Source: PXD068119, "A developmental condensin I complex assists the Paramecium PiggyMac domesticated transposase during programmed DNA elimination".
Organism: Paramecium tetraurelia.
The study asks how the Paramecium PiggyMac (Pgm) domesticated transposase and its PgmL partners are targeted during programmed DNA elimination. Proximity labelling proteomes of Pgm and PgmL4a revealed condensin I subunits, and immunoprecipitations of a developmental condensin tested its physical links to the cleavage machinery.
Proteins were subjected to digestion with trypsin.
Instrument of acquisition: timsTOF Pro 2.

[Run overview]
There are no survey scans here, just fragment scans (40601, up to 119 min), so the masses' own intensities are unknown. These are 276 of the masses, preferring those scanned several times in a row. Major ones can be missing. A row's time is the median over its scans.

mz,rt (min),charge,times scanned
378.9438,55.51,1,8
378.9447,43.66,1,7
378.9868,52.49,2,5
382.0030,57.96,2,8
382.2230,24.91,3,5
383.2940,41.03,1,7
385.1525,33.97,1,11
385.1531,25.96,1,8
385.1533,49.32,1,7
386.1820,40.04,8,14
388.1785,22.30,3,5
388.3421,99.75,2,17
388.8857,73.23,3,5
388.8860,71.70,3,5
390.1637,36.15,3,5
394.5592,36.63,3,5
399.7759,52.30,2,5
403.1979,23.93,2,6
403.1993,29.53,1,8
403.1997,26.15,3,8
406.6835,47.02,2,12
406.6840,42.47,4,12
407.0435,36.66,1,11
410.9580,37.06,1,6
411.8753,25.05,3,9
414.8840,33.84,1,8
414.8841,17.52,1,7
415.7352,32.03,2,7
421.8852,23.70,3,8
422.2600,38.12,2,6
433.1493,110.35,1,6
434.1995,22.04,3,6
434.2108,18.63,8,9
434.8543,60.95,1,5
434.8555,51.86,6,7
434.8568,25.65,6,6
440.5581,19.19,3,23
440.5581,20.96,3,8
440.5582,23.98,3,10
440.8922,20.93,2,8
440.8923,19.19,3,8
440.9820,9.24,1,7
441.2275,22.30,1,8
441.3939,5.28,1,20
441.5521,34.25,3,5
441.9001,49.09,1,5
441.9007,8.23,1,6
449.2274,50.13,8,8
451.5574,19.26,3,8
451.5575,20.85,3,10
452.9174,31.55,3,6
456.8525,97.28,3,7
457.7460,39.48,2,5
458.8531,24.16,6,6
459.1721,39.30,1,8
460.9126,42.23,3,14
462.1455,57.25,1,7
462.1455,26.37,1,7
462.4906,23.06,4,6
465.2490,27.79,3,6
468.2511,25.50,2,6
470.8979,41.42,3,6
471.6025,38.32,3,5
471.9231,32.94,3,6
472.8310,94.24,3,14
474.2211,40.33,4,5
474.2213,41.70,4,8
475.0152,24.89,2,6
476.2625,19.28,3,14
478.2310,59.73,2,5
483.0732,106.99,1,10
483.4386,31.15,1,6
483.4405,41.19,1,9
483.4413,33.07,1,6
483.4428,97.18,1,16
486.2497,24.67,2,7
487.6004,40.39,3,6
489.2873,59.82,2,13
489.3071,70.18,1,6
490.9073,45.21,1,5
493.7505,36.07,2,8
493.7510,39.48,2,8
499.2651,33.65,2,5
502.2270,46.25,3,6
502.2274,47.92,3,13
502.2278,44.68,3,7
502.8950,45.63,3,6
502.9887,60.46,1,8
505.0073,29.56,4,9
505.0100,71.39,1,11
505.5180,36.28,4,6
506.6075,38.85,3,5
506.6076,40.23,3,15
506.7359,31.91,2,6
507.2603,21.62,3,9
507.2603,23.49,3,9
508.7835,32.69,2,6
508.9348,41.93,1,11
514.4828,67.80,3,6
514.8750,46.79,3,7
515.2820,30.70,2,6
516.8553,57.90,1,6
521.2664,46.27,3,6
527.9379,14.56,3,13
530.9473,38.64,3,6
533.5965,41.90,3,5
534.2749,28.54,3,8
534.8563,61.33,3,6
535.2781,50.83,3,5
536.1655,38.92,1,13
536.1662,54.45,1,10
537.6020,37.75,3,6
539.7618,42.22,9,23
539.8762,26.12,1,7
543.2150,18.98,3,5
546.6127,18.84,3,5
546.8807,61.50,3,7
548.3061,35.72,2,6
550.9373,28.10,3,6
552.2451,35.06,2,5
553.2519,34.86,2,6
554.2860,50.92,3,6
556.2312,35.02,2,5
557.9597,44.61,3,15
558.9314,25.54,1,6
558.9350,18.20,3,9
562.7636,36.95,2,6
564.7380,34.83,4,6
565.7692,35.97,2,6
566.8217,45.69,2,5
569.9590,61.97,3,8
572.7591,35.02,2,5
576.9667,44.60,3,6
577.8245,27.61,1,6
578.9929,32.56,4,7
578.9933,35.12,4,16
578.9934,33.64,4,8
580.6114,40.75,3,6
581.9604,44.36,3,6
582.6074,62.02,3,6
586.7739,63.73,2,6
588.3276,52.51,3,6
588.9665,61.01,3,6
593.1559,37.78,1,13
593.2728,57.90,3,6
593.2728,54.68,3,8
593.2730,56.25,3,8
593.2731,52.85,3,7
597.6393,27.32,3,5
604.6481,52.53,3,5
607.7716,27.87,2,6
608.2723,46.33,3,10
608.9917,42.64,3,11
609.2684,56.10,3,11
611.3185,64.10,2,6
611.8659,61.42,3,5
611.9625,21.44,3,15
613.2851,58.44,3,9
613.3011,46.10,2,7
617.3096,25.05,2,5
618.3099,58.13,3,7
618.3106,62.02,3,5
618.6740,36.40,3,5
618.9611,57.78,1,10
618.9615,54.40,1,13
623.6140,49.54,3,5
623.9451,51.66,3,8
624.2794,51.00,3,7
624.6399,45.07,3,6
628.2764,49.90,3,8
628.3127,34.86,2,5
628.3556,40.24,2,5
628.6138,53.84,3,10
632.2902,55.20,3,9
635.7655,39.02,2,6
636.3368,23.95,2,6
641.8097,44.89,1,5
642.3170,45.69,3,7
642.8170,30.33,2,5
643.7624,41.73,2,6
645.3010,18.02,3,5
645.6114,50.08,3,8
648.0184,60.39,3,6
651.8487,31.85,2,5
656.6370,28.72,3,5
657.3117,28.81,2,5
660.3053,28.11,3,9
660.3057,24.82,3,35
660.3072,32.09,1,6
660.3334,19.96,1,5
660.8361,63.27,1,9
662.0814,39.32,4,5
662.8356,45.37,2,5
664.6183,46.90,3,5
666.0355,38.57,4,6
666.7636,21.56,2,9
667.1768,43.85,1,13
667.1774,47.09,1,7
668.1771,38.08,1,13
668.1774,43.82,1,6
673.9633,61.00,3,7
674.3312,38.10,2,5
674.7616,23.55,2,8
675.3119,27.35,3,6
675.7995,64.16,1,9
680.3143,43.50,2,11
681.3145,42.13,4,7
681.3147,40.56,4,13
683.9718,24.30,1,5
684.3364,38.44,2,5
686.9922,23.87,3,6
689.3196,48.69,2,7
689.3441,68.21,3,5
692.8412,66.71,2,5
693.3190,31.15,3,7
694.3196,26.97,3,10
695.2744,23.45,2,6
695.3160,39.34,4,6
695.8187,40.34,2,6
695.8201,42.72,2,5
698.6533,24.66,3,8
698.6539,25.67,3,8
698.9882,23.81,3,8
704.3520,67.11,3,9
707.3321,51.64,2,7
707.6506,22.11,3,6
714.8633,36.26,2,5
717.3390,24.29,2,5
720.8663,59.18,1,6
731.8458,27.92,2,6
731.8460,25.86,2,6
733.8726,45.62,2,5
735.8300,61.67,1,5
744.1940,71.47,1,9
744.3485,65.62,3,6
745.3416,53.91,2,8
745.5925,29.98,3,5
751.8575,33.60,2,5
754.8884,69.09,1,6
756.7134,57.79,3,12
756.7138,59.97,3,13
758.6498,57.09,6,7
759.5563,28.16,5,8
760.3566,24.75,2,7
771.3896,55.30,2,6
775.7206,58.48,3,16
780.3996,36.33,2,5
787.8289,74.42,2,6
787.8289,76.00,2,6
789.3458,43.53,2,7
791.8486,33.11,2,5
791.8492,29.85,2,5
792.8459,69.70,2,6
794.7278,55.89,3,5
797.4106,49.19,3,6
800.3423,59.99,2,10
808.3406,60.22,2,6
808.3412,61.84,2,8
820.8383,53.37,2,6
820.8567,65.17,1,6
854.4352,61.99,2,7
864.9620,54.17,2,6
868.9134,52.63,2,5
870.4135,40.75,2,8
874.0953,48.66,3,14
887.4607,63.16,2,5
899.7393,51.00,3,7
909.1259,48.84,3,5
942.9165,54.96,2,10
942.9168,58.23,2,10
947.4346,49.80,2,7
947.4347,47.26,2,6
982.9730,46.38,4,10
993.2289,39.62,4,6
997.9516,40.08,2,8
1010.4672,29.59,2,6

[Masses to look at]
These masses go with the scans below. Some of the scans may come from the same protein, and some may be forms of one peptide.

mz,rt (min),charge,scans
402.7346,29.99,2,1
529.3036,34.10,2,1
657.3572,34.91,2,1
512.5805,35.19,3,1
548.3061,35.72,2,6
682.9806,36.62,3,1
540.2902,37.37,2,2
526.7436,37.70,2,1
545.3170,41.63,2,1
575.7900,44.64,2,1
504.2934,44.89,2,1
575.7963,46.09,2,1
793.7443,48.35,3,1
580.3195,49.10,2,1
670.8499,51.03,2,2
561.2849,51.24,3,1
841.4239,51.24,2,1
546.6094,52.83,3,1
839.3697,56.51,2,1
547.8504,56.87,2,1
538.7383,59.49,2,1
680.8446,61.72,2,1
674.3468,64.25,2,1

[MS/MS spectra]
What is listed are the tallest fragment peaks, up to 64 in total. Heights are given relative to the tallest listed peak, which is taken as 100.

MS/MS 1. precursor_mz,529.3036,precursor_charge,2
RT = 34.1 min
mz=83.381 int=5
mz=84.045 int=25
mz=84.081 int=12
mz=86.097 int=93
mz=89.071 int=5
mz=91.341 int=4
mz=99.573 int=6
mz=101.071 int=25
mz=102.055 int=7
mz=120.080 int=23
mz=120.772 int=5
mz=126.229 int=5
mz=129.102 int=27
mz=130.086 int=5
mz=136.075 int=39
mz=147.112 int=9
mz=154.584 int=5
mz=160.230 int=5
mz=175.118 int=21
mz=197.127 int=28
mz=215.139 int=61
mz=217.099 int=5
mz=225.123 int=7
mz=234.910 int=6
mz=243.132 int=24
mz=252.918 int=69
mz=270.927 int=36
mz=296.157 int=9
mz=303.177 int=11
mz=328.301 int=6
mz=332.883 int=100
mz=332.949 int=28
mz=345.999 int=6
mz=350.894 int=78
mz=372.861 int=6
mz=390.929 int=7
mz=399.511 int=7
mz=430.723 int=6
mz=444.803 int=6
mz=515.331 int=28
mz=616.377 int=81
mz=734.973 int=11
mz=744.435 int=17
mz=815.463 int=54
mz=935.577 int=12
Rank 1: ELAQTLVQR, confident
From: SAM-dependent MTase RsmB/NOP-type domain-containing protein (GSPATT00010757001, A0CUX2)
Peak identities:
  175.118 y1 +R
  303.177 y2 +Q
  515.331 y4 +LV
  616.377 y5 +T
  744.435 y6 +Q
  815.463 y7 +A
  243.132 b2 +EL
  225.123 b2-18
  296.157 b3-18
  102.055 a1
  215.139 a2
  84.045 E-18 immonium
  86.097 L/I immonium
  101.071 Q immonium

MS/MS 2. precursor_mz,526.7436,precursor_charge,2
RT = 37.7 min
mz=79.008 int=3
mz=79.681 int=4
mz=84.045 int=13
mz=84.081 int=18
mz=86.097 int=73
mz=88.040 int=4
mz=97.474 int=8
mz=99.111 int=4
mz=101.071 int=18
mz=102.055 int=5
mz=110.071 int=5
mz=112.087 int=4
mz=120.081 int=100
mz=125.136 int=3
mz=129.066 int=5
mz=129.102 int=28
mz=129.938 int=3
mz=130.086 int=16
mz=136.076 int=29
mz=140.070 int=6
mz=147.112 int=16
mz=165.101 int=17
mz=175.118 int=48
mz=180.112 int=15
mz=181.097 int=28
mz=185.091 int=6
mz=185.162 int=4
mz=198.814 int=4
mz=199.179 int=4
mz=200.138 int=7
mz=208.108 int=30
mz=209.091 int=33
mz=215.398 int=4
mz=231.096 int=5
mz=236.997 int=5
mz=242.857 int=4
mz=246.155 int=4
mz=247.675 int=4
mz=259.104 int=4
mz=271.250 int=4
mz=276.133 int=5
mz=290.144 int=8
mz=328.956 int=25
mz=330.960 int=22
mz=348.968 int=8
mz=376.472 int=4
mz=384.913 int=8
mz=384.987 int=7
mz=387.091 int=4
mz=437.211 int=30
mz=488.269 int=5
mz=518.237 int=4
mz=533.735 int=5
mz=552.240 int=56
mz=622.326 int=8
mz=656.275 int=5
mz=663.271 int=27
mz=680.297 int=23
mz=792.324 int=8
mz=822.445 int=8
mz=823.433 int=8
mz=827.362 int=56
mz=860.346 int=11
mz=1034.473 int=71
Rank 1: QPFQDFDR, confident
From: EF-hand domain-containing protein (GSPATT00028939001, A0BH87)
Peak identities:
  175.118 y1 +R
  290.144 y2 +D
  437.211 y3 +F
  552.240 y4 +D
  680.297 y5 +Q
  827.362 y6 +F
  663.271 y5-17
  208.108 b2-18
  209.091 b2-17
  860.346 b7-18
  101.071 a1
  276.133 internal FQ
  84.045 Q-17 immonium
  88.040 D immonium
  112.087 R-17 immonium
  120.081 F immonium

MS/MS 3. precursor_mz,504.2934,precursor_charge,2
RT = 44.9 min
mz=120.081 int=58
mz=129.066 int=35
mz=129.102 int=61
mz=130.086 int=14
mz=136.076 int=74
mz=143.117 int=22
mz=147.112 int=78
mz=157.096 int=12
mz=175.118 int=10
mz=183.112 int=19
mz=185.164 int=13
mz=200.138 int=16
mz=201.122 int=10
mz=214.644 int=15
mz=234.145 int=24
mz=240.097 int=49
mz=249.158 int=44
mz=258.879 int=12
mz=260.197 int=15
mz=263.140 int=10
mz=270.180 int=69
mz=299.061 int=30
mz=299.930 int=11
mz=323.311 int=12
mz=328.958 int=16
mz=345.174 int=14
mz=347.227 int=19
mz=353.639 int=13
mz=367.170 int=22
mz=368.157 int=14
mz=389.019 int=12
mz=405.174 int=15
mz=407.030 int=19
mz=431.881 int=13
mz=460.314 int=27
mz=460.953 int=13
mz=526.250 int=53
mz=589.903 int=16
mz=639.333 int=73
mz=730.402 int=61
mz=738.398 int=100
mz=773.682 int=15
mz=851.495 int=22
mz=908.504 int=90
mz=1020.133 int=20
Rank 1: VGLVIYESK, confident
From: SAM-dependent MTase RsmB/NOP-type domain-containing protein (GSPATT00010757001, A0CUX2)
Peak identities:
  147.112 y1 +K
  234.145 y2 +S
  526.250 y4 +YE
  639.333 y5 +I
  738.398 y6 +V
  851.495 y7 +L
  908.504 y8 +G
  157.096 b2 +VG
  270.180 b3 +L
  130.086 y1-17
  345.174 y3-18
  129.102 a2
  136.076 Y immonium

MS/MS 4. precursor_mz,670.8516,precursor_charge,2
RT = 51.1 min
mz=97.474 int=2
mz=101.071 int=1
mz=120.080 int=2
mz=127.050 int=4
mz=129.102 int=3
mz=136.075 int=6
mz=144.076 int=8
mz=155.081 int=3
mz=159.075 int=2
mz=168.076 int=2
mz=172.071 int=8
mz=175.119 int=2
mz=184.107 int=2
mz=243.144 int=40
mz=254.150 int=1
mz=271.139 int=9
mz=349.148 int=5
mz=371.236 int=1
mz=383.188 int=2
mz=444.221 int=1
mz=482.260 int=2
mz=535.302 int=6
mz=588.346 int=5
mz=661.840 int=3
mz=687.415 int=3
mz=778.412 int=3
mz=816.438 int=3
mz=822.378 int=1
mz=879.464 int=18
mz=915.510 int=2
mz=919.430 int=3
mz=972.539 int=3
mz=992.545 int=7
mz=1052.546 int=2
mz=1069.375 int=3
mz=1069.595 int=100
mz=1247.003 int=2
Rank 1: QGYITTNQFLR, probable
From: EF-hand domain-containing protein (GSPATT00028939001, A0BH87)
Peak identities:
  175.119 y1 +R
  778.412 y6
  879.464 y7 +T
  992.545 y8 +I
  349.148 b3 +QGY
  168.076 b2-18
  444.221 b4-18
  101.071 a1
  661.840 precursor-18^2+
  120.080 F immonium
  136.075 Y immonium

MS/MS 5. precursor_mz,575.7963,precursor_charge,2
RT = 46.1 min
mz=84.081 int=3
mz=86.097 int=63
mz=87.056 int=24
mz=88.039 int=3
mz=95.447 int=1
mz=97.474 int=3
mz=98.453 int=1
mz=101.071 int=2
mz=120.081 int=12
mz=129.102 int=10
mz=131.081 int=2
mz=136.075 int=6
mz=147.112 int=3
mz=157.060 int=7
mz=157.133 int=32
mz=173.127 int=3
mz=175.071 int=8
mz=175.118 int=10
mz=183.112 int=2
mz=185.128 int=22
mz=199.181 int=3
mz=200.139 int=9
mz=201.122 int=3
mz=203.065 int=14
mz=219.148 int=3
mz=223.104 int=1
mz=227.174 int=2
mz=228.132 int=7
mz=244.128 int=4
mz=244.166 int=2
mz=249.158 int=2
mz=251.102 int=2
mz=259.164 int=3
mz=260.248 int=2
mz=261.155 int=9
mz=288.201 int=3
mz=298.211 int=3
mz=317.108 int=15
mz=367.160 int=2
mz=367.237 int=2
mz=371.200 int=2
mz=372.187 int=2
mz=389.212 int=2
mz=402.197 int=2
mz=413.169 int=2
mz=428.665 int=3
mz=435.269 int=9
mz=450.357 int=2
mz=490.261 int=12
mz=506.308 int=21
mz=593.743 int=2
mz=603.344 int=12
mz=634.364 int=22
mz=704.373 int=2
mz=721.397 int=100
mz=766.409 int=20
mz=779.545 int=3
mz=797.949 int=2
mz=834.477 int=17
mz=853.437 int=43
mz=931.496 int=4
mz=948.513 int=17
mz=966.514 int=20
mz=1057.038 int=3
Rank 1: SDNLSQAFIR, confident
From: EF-hand domain-containing protein (GSPATT00028939001, A0BH87)
Peak identities:
  175.118 y1 +R
  288.201 y2 +I
  435.269 y3 +F
  506.308 y4 +A
  634.364 y5 +Q
  721.397 y6 +S
  834.477 y7 +L
  948.513 y8 +N
  203.065 b2 +SD
  317.108 b3 +N
  704.373 y6-17
  931.496 y8-17
  413.169 b4-17
  175.071 a2
  173.127 internal LS-28
  183.112 internal LS-18
  200.139 internal NL-28
  201.122 internal LS
  228.132 internal NL
  86.097 L/I immonium
  87.056 N immonium
  88.039 D immonium
  101.071 Q immonium
  120.081 F immonium

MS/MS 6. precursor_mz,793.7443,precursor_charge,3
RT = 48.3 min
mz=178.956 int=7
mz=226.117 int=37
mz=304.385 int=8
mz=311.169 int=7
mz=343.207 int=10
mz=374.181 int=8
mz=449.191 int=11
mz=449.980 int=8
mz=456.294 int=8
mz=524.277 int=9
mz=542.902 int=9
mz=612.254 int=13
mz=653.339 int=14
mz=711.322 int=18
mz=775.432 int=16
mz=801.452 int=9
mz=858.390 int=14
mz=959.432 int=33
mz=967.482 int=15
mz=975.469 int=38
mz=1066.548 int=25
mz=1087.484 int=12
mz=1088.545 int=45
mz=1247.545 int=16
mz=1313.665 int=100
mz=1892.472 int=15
Rank 1: GIDKEPQAQVPQIDDSTTLPAR, probable
From: EF-hand domain-containing protein (GSPATT00028939001, A0BH87)
Peak identities:
  343.207 y3 +PAR
  456.294 y4 +L
  975.469 y9
  1088.545 y10 +I
  1313.665 y12 +PQ
  967.482 b9
  1066.548 b10 +V
  226.117 internal PQ
  524.277 internal PQAQV

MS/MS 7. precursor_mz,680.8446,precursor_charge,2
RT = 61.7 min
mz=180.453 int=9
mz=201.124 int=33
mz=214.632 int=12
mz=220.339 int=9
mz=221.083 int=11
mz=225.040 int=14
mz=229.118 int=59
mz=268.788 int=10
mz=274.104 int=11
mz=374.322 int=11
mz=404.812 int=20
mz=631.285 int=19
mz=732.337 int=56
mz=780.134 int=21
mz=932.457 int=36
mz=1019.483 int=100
Rank 1: DLLSSLTNNNNR, probable
From: a variant or close relative of RRM domain-containing protein (GSPATT00001826001, A0D6W8)
Peak identities:
  631.285 y5
  732.337 y6 +T
  932.457 y8 +SL
  1019.483 y9 +S
  229.118 b2 +DL
  201.124 a2

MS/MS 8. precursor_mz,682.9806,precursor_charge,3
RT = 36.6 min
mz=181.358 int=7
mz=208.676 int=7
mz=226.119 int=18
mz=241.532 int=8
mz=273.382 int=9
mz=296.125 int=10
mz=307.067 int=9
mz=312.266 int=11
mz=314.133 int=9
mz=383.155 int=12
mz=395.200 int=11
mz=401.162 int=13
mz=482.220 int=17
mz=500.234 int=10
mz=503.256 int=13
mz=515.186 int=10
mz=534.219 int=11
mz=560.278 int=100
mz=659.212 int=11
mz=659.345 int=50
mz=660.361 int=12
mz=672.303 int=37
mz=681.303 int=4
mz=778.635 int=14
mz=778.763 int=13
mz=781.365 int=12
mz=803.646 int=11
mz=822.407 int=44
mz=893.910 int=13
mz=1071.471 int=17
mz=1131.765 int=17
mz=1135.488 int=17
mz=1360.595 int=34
Rank 1: VSPSESVPQM[Oxidation]STQYNYGR selected as M+1, probable
From: EF-hand domain-containing protein (GSPATT00028939001, A0BH87)
Peak identities:
  395.200 y3 +YGR
  672.303 y5 +YN
  1135.488 y9
  1360.595 y11 +PQ
  500.234 b5
  482.220 b5-18
  296.125 internal PSE-18
  314.133 internal PSE

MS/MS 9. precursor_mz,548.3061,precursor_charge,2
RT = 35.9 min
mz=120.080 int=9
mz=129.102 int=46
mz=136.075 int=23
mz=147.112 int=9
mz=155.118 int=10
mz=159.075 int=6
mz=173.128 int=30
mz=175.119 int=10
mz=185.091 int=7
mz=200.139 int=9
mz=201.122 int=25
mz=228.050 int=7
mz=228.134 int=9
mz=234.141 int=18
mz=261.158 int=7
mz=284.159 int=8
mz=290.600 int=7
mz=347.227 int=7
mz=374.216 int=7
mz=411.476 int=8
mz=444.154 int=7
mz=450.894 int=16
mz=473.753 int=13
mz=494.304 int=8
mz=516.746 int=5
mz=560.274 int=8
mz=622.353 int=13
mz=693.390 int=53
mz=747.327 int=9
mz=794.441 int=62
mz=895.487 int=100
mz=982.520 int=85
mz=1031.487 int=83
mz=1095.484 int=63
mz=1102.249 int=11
Rank 1: LSTTAQFISK, confident
From: Trichocyst matrix protein (GSPATT00008351001, A0CM55)
Peak identities:
  147.112 y1 +K
  234.141 y2 +S
  347.227 y3 +I
  622.353 y5 +QF
  693.390 y6 +A
  794.441 y7 +T
  895.487 y8 +T
  982.520 y9 +S
  201.122 b2 +LS
  129.102 y1-18
  284.159 b3-18
  173.128 a2
  261.158 internal FI
  120.080 F immonium

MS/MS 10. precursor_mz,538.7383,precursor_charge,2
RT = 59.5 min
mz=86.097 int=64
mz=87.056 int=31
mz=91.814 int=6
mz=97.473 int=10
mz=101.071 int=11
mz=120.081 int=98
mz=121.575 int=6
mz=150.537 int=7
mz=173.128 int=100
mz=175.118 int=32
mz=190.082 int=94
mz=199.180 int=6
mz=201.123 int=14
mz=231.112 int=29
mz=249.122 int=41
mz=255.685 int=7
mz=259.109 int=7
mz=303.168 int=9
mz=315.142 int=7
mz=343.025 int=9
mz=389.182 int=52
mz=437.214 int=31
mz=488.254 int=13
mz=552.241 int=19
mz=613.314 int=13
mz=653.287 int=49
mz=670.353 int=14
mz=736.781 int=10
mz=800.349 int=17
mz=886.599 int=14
Rank 1: EFFTDFDR, confident
From: EF-hand domain-containing protein (GSPATT00028939001, A0BH87)
Peak identities:
  175.118 y1 +R
  437.214 y3 +FD
  552.241 y4 +D
  653.287 y5 +T
  800.349 y6 +F
  259.109 b2-18
  249.122 a2
  120.081 F immonium

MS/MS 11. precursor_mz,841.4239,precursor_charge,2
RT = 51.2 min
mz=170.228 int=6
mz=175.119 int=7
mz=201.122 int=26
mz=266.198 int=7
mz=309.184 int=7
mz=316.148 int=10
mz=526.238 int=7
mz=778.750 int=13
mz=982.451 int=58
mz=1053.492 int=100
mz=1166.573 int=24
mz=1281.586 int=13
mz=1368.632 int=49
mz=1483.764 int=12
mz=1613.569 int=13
Rank 1: VTISDIATNEQTYAR, confident
From: a variant or close relative of Trichocyst matrix protein (GSPATT00008351001, A0CM55)
Peak identities:
  175.119 y1 +R
  982.451 y8
  1053.492 y9 +A
  1166.573 y10 +I
  1368.632 y12 +SD
  201.122 b2 +VT
  316.148 internal ISD

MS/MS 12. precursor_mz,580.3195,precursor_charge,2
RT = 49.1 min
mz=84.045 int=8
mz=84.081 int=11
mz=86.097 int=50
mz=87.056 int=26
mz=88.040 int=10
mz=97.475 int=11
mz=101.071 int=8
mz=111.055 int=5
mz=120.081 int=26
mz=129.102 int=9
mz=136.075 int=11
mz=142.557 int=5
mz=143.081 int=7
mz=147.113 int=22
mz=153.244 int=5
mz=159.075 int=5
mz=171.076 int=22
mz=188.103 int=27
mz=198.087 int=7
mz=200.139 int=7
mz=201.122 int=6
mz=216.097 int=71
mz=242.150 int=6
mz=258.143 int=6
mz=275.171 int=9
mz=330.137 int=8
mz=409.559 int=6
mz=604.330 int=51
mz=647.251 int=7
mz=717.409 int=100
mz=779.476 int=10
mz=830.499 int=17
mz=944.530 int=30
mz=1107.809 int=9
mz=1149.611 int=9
Rank 1: NTNILSELQK, confident
From: RRM domain-containing protein (GSPATT00001826001, A0D6W8)
Peak identities:
  147.113 y1 +K
  275.171 y2 +Q
  604.330 y5 +SEL
  717.409 y6 +L
  830.499 y7 +I
  944.530 y8 +N
  216.097 b2 +NT
  330.137 b3 +N
  129.102 y1-18
  258.143 y2-17
  198.087 b2-18
  87.056 a1
  188.103 a2
  201.122 internal LS
  242.150 internal LQ
  84.045 E-18 immonium
  84.081 K-17 immonium
  86.097 L/I immonium
  101.071 Q immonium

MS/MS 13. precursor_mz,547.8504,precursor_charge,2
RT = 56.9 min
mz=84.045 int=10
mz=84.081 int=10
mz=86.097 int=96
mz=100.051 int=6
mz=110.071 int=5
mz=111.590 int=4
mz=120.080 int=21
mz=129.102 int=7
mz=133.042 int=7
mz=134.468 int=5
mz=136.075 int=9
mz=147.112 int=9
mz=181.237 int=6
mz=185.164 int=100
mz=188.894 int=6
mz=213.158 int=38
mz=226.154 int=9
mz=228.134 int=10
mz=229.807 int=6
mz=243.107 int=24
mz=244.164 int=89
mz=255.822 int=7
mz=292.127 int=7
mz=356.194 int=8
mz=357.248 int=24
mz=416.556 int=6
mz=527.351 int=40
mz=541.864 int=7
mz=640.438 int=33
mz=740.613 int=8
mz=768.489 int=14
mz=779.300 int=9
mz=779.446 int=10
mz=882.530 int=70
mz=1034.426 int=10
Rank 1: VLNQLGLLPK, confident
From: EF-hand domain-containing protein (GSPATT00028939001, A0BH87)
Peak identities:
  147.112 y1 +K
  244.164 y2 +P
  357.248 y3 +L
  527.351 y5 +GL
  640.438 y6 +L
  768.489 y7 +Q
  882.530 y8 +N
  213.158 b2 +VL
  129.102 y1-18
  226.154 y2-18
  185.164 a2
  228.134 internal LN
  243.107 internal NQ
  84.045 Q-17 immonium
  84.081 K-17 immonium
  86.097 L/I immonium

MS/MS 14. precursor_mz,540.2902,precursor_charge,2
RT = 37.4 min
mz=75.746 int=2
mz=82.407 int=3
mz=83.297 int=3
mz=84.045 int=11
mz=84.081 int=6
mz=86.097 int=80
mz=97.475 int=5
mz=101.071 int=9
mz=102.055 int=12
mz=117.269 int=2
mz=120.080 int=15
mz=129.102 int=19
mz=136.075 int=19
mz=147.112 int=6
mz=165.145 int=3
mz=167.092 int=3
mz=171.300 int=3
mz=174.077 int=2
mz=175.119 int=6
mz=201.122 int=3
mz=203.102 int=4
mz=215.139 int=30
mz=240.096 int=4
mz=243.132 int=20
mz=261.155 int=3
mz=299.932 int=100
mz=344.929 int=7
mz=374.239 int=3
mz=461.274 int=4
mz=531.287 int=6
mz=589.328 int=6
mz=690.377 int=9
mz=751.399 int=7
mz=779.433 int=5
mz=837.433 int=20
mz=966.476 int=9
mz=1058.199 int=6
Rank 1: IEFTQSLNK, confident
From: RRM domain-containing protein (GSPATT00001826001, A0D6W8)
Peak identities:
  147.112 y1 +K
  261.155 y2 +N
  374.239 y3 +L
  461.274 y4 +S
  589.328 y5 +Q
  690.377 y6 +T
  837.433 y7 +F
  966.476 y8 +E
  243.132 b2 +IE
  129.102 y1-18
  215.139 a2
  531.287 precursor-18^2+
  201.122 internal SL
  84.045 E-18 immonium
  84.081 K-17 immonium
  86.097 L/I immonium
  101.071 Q immonium
  102.055 E immonium
  120.080 F immonium

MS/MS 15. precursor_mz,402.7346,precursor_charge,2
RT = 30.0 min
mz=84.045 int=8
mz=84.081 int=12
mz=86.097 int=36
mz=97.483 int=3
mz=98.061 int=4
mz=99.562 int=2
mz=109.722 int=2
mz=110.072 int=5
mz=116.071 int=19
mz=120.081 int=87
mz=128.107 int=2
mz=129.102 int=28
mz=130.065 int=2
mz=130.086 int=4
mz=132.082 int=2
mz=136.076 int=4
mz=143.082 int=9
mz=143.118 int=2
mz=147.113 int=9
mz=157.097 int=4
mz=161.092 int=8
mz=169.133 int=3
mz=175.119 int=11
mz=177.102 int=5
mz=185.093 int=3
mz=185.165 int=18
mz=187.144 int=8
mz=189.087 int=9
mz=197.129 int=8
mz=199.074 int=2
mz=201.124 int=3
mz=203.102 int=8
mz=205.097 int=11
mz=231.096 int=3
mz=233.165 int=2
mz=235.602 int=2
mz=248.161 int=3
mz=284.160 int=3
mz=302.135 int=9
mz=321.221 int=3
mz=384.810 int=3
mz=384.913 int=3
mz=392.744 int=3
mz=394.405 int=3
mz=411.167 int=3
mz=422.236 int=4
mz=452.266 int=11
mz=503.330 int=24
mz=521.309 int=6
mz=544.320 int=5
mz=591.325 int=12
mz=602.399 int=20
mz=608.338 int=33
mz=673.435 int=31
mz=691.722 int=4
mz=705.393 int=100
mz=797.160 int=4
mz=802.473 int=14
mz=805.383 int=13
Rank 1: VPSVQFK, probable
From: RRM domain-containing protein (GSPATT00001826001, A0D6W8)
Peak identities:
  147.113 y1 +K
  422.236 y3 +QF
  521.309 y4 +V
  608.338 y5 +S
  705.393 y6 +P
  197.129 b2 +VP
  284.160 b3 +S
  129.102 y1-18
  130.086 y1-17
  169.133 a2
  157.097 internal PS-28
  185.093 internal PS
  84.045 Q-17 immonium
  84.081 K-17 immonium
  120.081 F immonium

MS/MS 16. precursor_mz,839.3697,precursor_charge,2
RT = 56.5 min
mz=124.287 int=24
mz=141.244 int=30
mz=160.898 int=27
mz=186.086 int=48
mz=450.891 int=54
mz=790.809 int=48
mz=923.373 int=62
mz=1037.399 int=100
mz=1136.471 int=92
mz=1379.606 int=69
Rank 1: ANLNEVNYYDFC[Carbamidomethyl]R, probable
From: EF-hand domain-containing protein (GSPATT00028939001, A0BH87)
Peak identities:
  923.373 y6
  1037.399 y7 +N
  1136.471 y8 +V
  186.086 b2 +AN

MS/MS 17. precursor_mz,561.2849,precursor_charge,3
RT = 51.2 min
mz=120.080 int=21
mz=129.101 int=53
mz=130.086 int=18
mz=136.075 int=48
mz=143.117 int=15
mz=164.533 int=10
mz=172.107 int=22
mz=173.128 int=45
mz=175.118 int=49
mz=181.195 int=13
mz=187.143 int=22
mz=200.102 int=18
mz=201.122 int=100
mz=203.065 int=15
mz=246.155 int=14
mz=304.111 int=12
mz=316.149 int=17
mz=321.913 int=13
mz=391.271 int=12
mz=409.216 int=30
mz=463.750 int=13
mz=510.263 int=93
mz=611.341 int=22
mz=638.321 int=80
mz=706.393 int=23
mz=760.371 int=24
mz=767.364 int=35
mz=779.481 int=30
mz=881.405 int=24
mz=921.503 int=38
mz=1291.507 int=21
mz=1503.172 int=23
Rank 1: VTISDIATNEQTYAR, confident
From: a variant or close relative of Trichocyst matrix protein (GSPATT00008351001, A0CM55)
Peak identities:
  175.118 y1 +R
  246.155 y2 +A
  409.216 y3 +Y
  510.263 y4 +T
  638.321 y5 +Q
  767.364 y6 +E
  881.405 y7 +N
  201.122 b2 +VT
  611.341 b6-18
  173.128 a2
  203.065 internal SD
  316.149 internal ISD
  136.075 Y immonium

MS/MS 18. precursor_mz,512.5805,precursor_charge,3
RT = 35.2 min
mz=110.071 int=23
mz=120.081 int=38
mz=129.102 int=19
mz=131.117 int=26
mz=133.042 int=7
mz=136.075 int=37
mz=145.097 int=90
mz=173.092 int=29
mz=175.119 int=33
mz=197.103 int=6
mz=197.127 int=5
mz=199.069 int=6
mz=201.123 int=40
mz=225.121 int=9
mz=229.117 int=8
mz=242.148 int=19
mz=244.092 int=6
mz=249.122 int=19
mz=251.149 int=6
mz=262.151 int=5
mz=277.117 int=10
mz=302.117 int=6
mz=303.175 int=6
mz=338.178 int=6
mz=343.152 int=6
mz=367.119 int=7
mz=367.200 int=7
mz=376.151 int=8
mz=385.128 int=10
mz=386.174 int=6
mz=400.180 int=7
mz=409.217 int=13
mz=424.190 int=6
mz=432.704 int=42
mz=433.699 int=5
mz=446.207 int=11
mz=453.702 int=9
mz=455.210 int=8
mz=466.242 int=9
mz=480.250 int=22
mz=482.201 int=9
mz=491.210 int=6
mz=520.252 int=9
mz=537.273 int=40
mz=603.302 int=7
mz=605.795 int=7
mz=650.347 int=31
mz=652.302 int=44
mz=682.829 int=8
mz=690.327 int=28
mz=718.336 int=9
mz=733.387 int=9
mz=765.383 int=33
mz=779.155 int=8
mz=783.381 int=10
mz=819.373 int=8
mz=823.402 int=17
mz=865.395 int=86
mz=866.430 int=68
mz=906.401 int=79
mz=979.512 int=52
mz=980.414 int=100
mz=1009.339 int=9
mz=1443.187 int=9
Rank 1: TAC[Carbamidomethyl]SHITIDQFSR, confident
From: EF-hand domain-containing protein (GSPATT00028939001, A0BH87)
Peak identities:
  175.119 y1 +R
  262.151 y2 +S
  409.217 y3 +F
  537.273 y4 +Q
  652.302 y5 +D
  765.383 y6 +I
  866.430 y7 +T
  979.512 y8 +I
  173.092 b2 +TA
  386.174 b7^2+
  520.252 y4-17
  145.097 a2
  338.178 internal SHI
  367.119 internal C[Carbamidomethyl]SH-18
  385.128 internal C[Carbamidomethyl]SH
  110.071 H immonium
  120.081 F immonium
  133.042 C(cam) immonium

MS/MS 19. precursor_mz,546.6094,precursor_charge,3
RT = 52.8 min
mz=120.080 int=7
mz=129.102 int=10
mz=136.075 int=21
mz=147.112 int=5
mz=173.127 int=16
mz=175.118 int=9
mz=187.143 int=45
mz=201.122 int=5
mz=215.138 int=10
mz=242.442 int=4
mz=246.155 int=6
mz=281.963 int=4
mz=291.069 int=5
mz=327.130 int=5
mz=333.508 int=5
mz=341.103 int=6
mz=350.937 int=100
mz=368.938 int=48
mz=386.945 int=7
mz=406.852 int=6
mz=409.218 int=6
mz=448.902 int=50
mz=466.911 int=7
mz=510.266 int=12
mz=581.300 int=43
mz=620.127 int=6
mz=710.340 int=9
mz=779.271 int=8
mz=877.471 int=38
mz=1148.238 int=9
Rank 1: VTISDIANNEATYAR, confident
From: a variant or close relative of Trichocyst matrix protein (GSPATT00008351001, A0CM55)
Peak identities:
  175.118 y1 +R
  246.155 y2 +A
  409.218 y3 +Y
  510.266 y4 +T
  581.300 y5 +A
  710.340 y6 +E
  201.122 b2 +VT
  173.127 a2
  136.075 Y immonium

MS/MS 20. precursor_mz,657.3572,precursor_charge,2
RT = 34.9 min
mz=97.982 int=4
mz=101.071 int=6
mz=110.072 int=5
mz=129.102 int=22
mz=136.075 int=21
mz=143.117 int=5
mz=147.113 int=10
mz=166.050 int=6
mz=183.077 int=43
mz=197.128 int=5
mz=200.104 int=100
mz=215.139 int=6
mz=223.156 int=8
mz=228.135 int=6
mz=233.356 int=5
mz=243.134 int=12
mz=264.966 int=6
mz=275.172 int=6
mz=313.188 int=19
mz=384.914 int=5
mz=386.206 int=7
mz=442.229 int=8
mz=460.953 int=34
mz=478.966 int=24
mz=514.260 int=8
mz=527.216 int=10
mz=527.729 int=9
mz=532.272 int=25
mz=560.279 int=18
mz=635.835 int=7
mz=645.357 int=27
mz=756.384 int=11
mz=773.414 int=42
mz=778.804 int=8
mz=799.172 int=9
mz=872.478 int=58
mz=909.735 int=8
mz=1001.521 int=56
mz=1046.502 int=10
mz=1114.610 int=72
Rank 1: AQLEVQIQEQK, confident
From: Trichocyst matrix protein (GSPATT00008351001, A0CM55)
Peak identities:
  147.113 y1 +K
  275.172 y2 +Q
  532.272 y4 +QE
  645.357 y5 +I
  773.414 y6 +Q
  872.478 y7 +V
  1001.521 y8 +E
  1114.610 y9 +L
  200.104 b2 +AQ
  313.188 b3 +L
  442.229 b4 +E
  129.102 y1-18
  386.206 y3-18
  514.260 y4-18
  756.384 y6-17
  183.077 b2-17
  215.139 internal LE-28
  228.135 internal VQ
  243.134 internal LE
  101.071 Q immonium

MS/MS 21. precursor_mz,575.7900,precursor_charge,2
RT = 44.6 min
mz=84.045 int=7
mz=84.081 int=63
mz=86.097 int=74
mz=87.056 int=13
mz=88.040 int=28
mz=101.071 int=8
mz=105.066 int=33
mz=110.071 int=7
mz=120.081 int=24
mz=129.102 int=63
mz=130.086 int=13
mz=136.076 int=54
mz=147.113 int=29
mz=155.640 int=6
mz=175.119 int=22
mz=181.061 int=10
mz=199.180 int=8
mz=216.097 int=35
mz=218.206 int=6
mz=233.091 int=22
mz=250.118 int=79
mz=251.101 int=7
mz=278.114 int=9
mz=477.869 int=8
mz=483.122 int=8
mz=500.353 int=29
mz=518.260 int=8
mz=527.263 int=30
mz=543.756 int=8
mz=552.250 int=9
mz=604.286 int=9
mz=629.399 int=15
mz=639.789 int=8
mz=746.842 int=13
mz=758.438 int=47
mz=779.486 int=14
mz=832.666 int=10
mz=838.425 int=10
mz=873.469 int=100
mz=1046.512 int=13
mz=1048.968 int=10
Rank 1: NYDEEVLIR, confident
From: Uncharacterized protein (GSPATT00034383001, A0C289)
Peak identities:
  175.119 y1 +R
  500.353 y4 +VLI
  629.399 y5 +E
  758.438 y6 +E
  873.469 y7 +D
  278.114 b2 +NY
  87.056 a1
  250.118 a2
  84.045 E-18 immonium
  86.097 L/I immonium
  88.040 D immonium
  136.076 Y immonium

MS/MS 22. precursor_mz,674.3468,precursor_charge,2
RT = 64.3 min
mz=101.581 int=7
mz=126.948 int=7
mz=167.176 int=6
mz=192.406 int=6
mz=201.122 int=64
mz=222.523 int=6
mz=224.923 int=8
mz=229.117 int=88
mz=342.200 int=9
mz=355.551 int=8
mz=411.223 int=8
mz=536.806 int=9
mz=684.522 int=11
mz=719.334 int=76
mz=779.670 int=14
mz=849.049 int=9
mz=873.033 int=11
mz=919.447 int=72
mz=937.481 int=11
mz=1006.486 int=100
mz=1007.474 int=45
Rank 1: DLLSSLTNTNNR, probable
From: RRM domain-containing protein (GSPATT00001826001, A0D6W8)
Peak identities:
  719.334 y6
  919.447 y8 +SL
  1006.486 y9 +S
  229.117 b2 +DL
  342.200 b3 +L
  411.223 b4-18
  201.122 a2

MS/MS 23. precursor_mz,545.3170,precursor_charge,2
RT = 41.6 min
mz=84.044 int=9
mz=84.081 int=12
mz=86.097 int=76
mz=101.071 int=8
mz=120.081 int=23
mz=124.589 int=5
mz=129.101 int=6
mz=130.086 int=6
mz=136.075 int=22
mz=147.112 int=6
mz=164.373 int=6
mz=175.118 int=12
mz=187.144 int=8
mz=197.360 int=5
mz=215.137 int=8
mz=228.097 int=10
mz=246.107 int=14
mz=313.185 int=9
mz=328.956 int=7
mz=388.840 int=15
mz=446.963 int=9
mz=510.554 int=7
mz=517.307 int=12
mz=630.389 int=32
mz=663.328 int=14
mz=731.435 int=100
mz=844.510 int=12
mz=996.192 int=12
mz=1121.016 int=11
Rank 1: SGTITITQLR, confident
From: EF-hand domain-containing protein (GSPATT00028939001, A0BH87)
Peak identities:
  175.118 y1 +R
  517.307 y4 +TQL
  630.389 y5 +I
  731.435 y6 +T
  246.107 b3 +SGT
  228.097 b3-18
  187.144 internal TI-28
  215.137 internal TI
  84.044 Q-17 immonium
  86.097 L/I immonium
  101.071 Q immonium

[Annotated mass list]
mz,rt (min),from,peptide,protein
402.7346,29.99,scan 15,VPSVQFK,RRM domain-containing protein (A0D6W8)
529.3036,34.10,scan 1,ELAQTLVQR,SAM-dependent MTase RsmB/NOP-type domain-containing protein (A0CUX2)
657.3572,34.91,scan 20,AQLEVQIQEQK,Trichocyst matrix protein (A0CM55)
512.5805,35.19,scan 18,TAC[Carbamidomethyl]SHITIDQFSR,EF-hand domain-containing protein (A0BH87)
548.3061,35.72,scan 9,LSTTAQFISK,Trichocyst matrix protein (A0CM55)
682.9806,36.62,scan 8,VSPSESVPQM[Oxidation]STQYNYGR selected as M+1,EF-hand domain-containing protein (A0BH87)
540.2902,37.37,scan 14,IEFTQSLNK,RRM domain-containing protein (A0D6W8)
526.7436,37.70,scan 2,QPFQDFDR,EF-hand domain-containing protein (A0BH87)
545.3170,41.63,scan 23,SGTITITQLR,EF-hand domain-containing protein (A0BH87)
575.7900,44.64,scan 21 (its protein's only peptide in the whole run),NYDEEVLIR,Uncharacterized protein (A0C289) (rests on one peptide)
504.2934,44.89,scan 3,VGLVIYESK,SAM-dependent MTase RsmB/NOP-type domain-containing protein (A0CUX2)
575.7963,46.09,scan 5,SDNLSQAFIR,EF-hand domain-containing protein (A0BH87)
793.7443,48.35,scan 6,GIDKEPQAQVPQIDDSTTLPAR,EF-hand domain-containing protein (A0BH87)
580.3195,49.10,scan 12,NTNILSELQK,RRM domain-containing protein (A0D6W8)
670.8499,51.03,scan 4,QGYITTNQFLR,EF-hand domain-containing protein (A0BH87)
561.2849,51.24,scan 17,VTISDIATNEQTYAR,a variant or close relative of Trichocyst matrix protein (A0CM55)
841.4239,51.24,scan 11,VTISDIATNEQTYAR,a variant or close relative of Trichocyst matrix protein (A0CM55)
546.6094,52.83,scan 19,VTISDIANNEATYAR,a variant or close relative of Trichocyst matrix protein (A0CM55)
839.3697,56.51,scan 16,ANLNEVNYYDFC[Carbamidomethyl]R,EF-hand domain-containing protein (A0BH87)
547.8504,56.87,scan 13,VLNQLGLLPK,EF-hand domain-containing protein (A0BH87)
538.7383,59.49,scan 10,EFFTDFDR,EF-hand domain-containing protein (A0BH87)
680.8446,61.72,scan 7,DLLSSLTNNNNR,a variant or close relative of RRM domain-containing protein (A0D6W8)
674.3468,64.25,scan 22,DLLSSLTNTNNR,RRM domain-containing protein (A0D6W8)

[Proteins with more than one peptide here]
- Scans 1 and 3: 2 peptides of SAM-dependent MTase RsmB/NOP-type domain-containing protein (GSPATT00010757001, A0CUX2). These scans cover residues 246-254 and 267-275 of its 554 residues.
- Scans 2, 4, 5, 6, 8, 10, 13, 16, 18 and 23: 10 peptides of EF-hand domain-containing protein (GSPATT00028939001, A0BH87). These scans cover residues 47-54, 152-182, 352-373, 417-427, 452-464, 489-498, 535-544 and 596-613 of its 944 residues.
- Scans 7, 12, 14, 15 and 22: 5 peptides of RRM domain-containing protein (GSPATT00001826001, A0D6W8) or of its close relatives.
- Scans 9, 11, 17, 19 and 20: 4 peptides of Trichocyst matrix protein (GSPATT00008351001, A0CM55) or of its close relatives.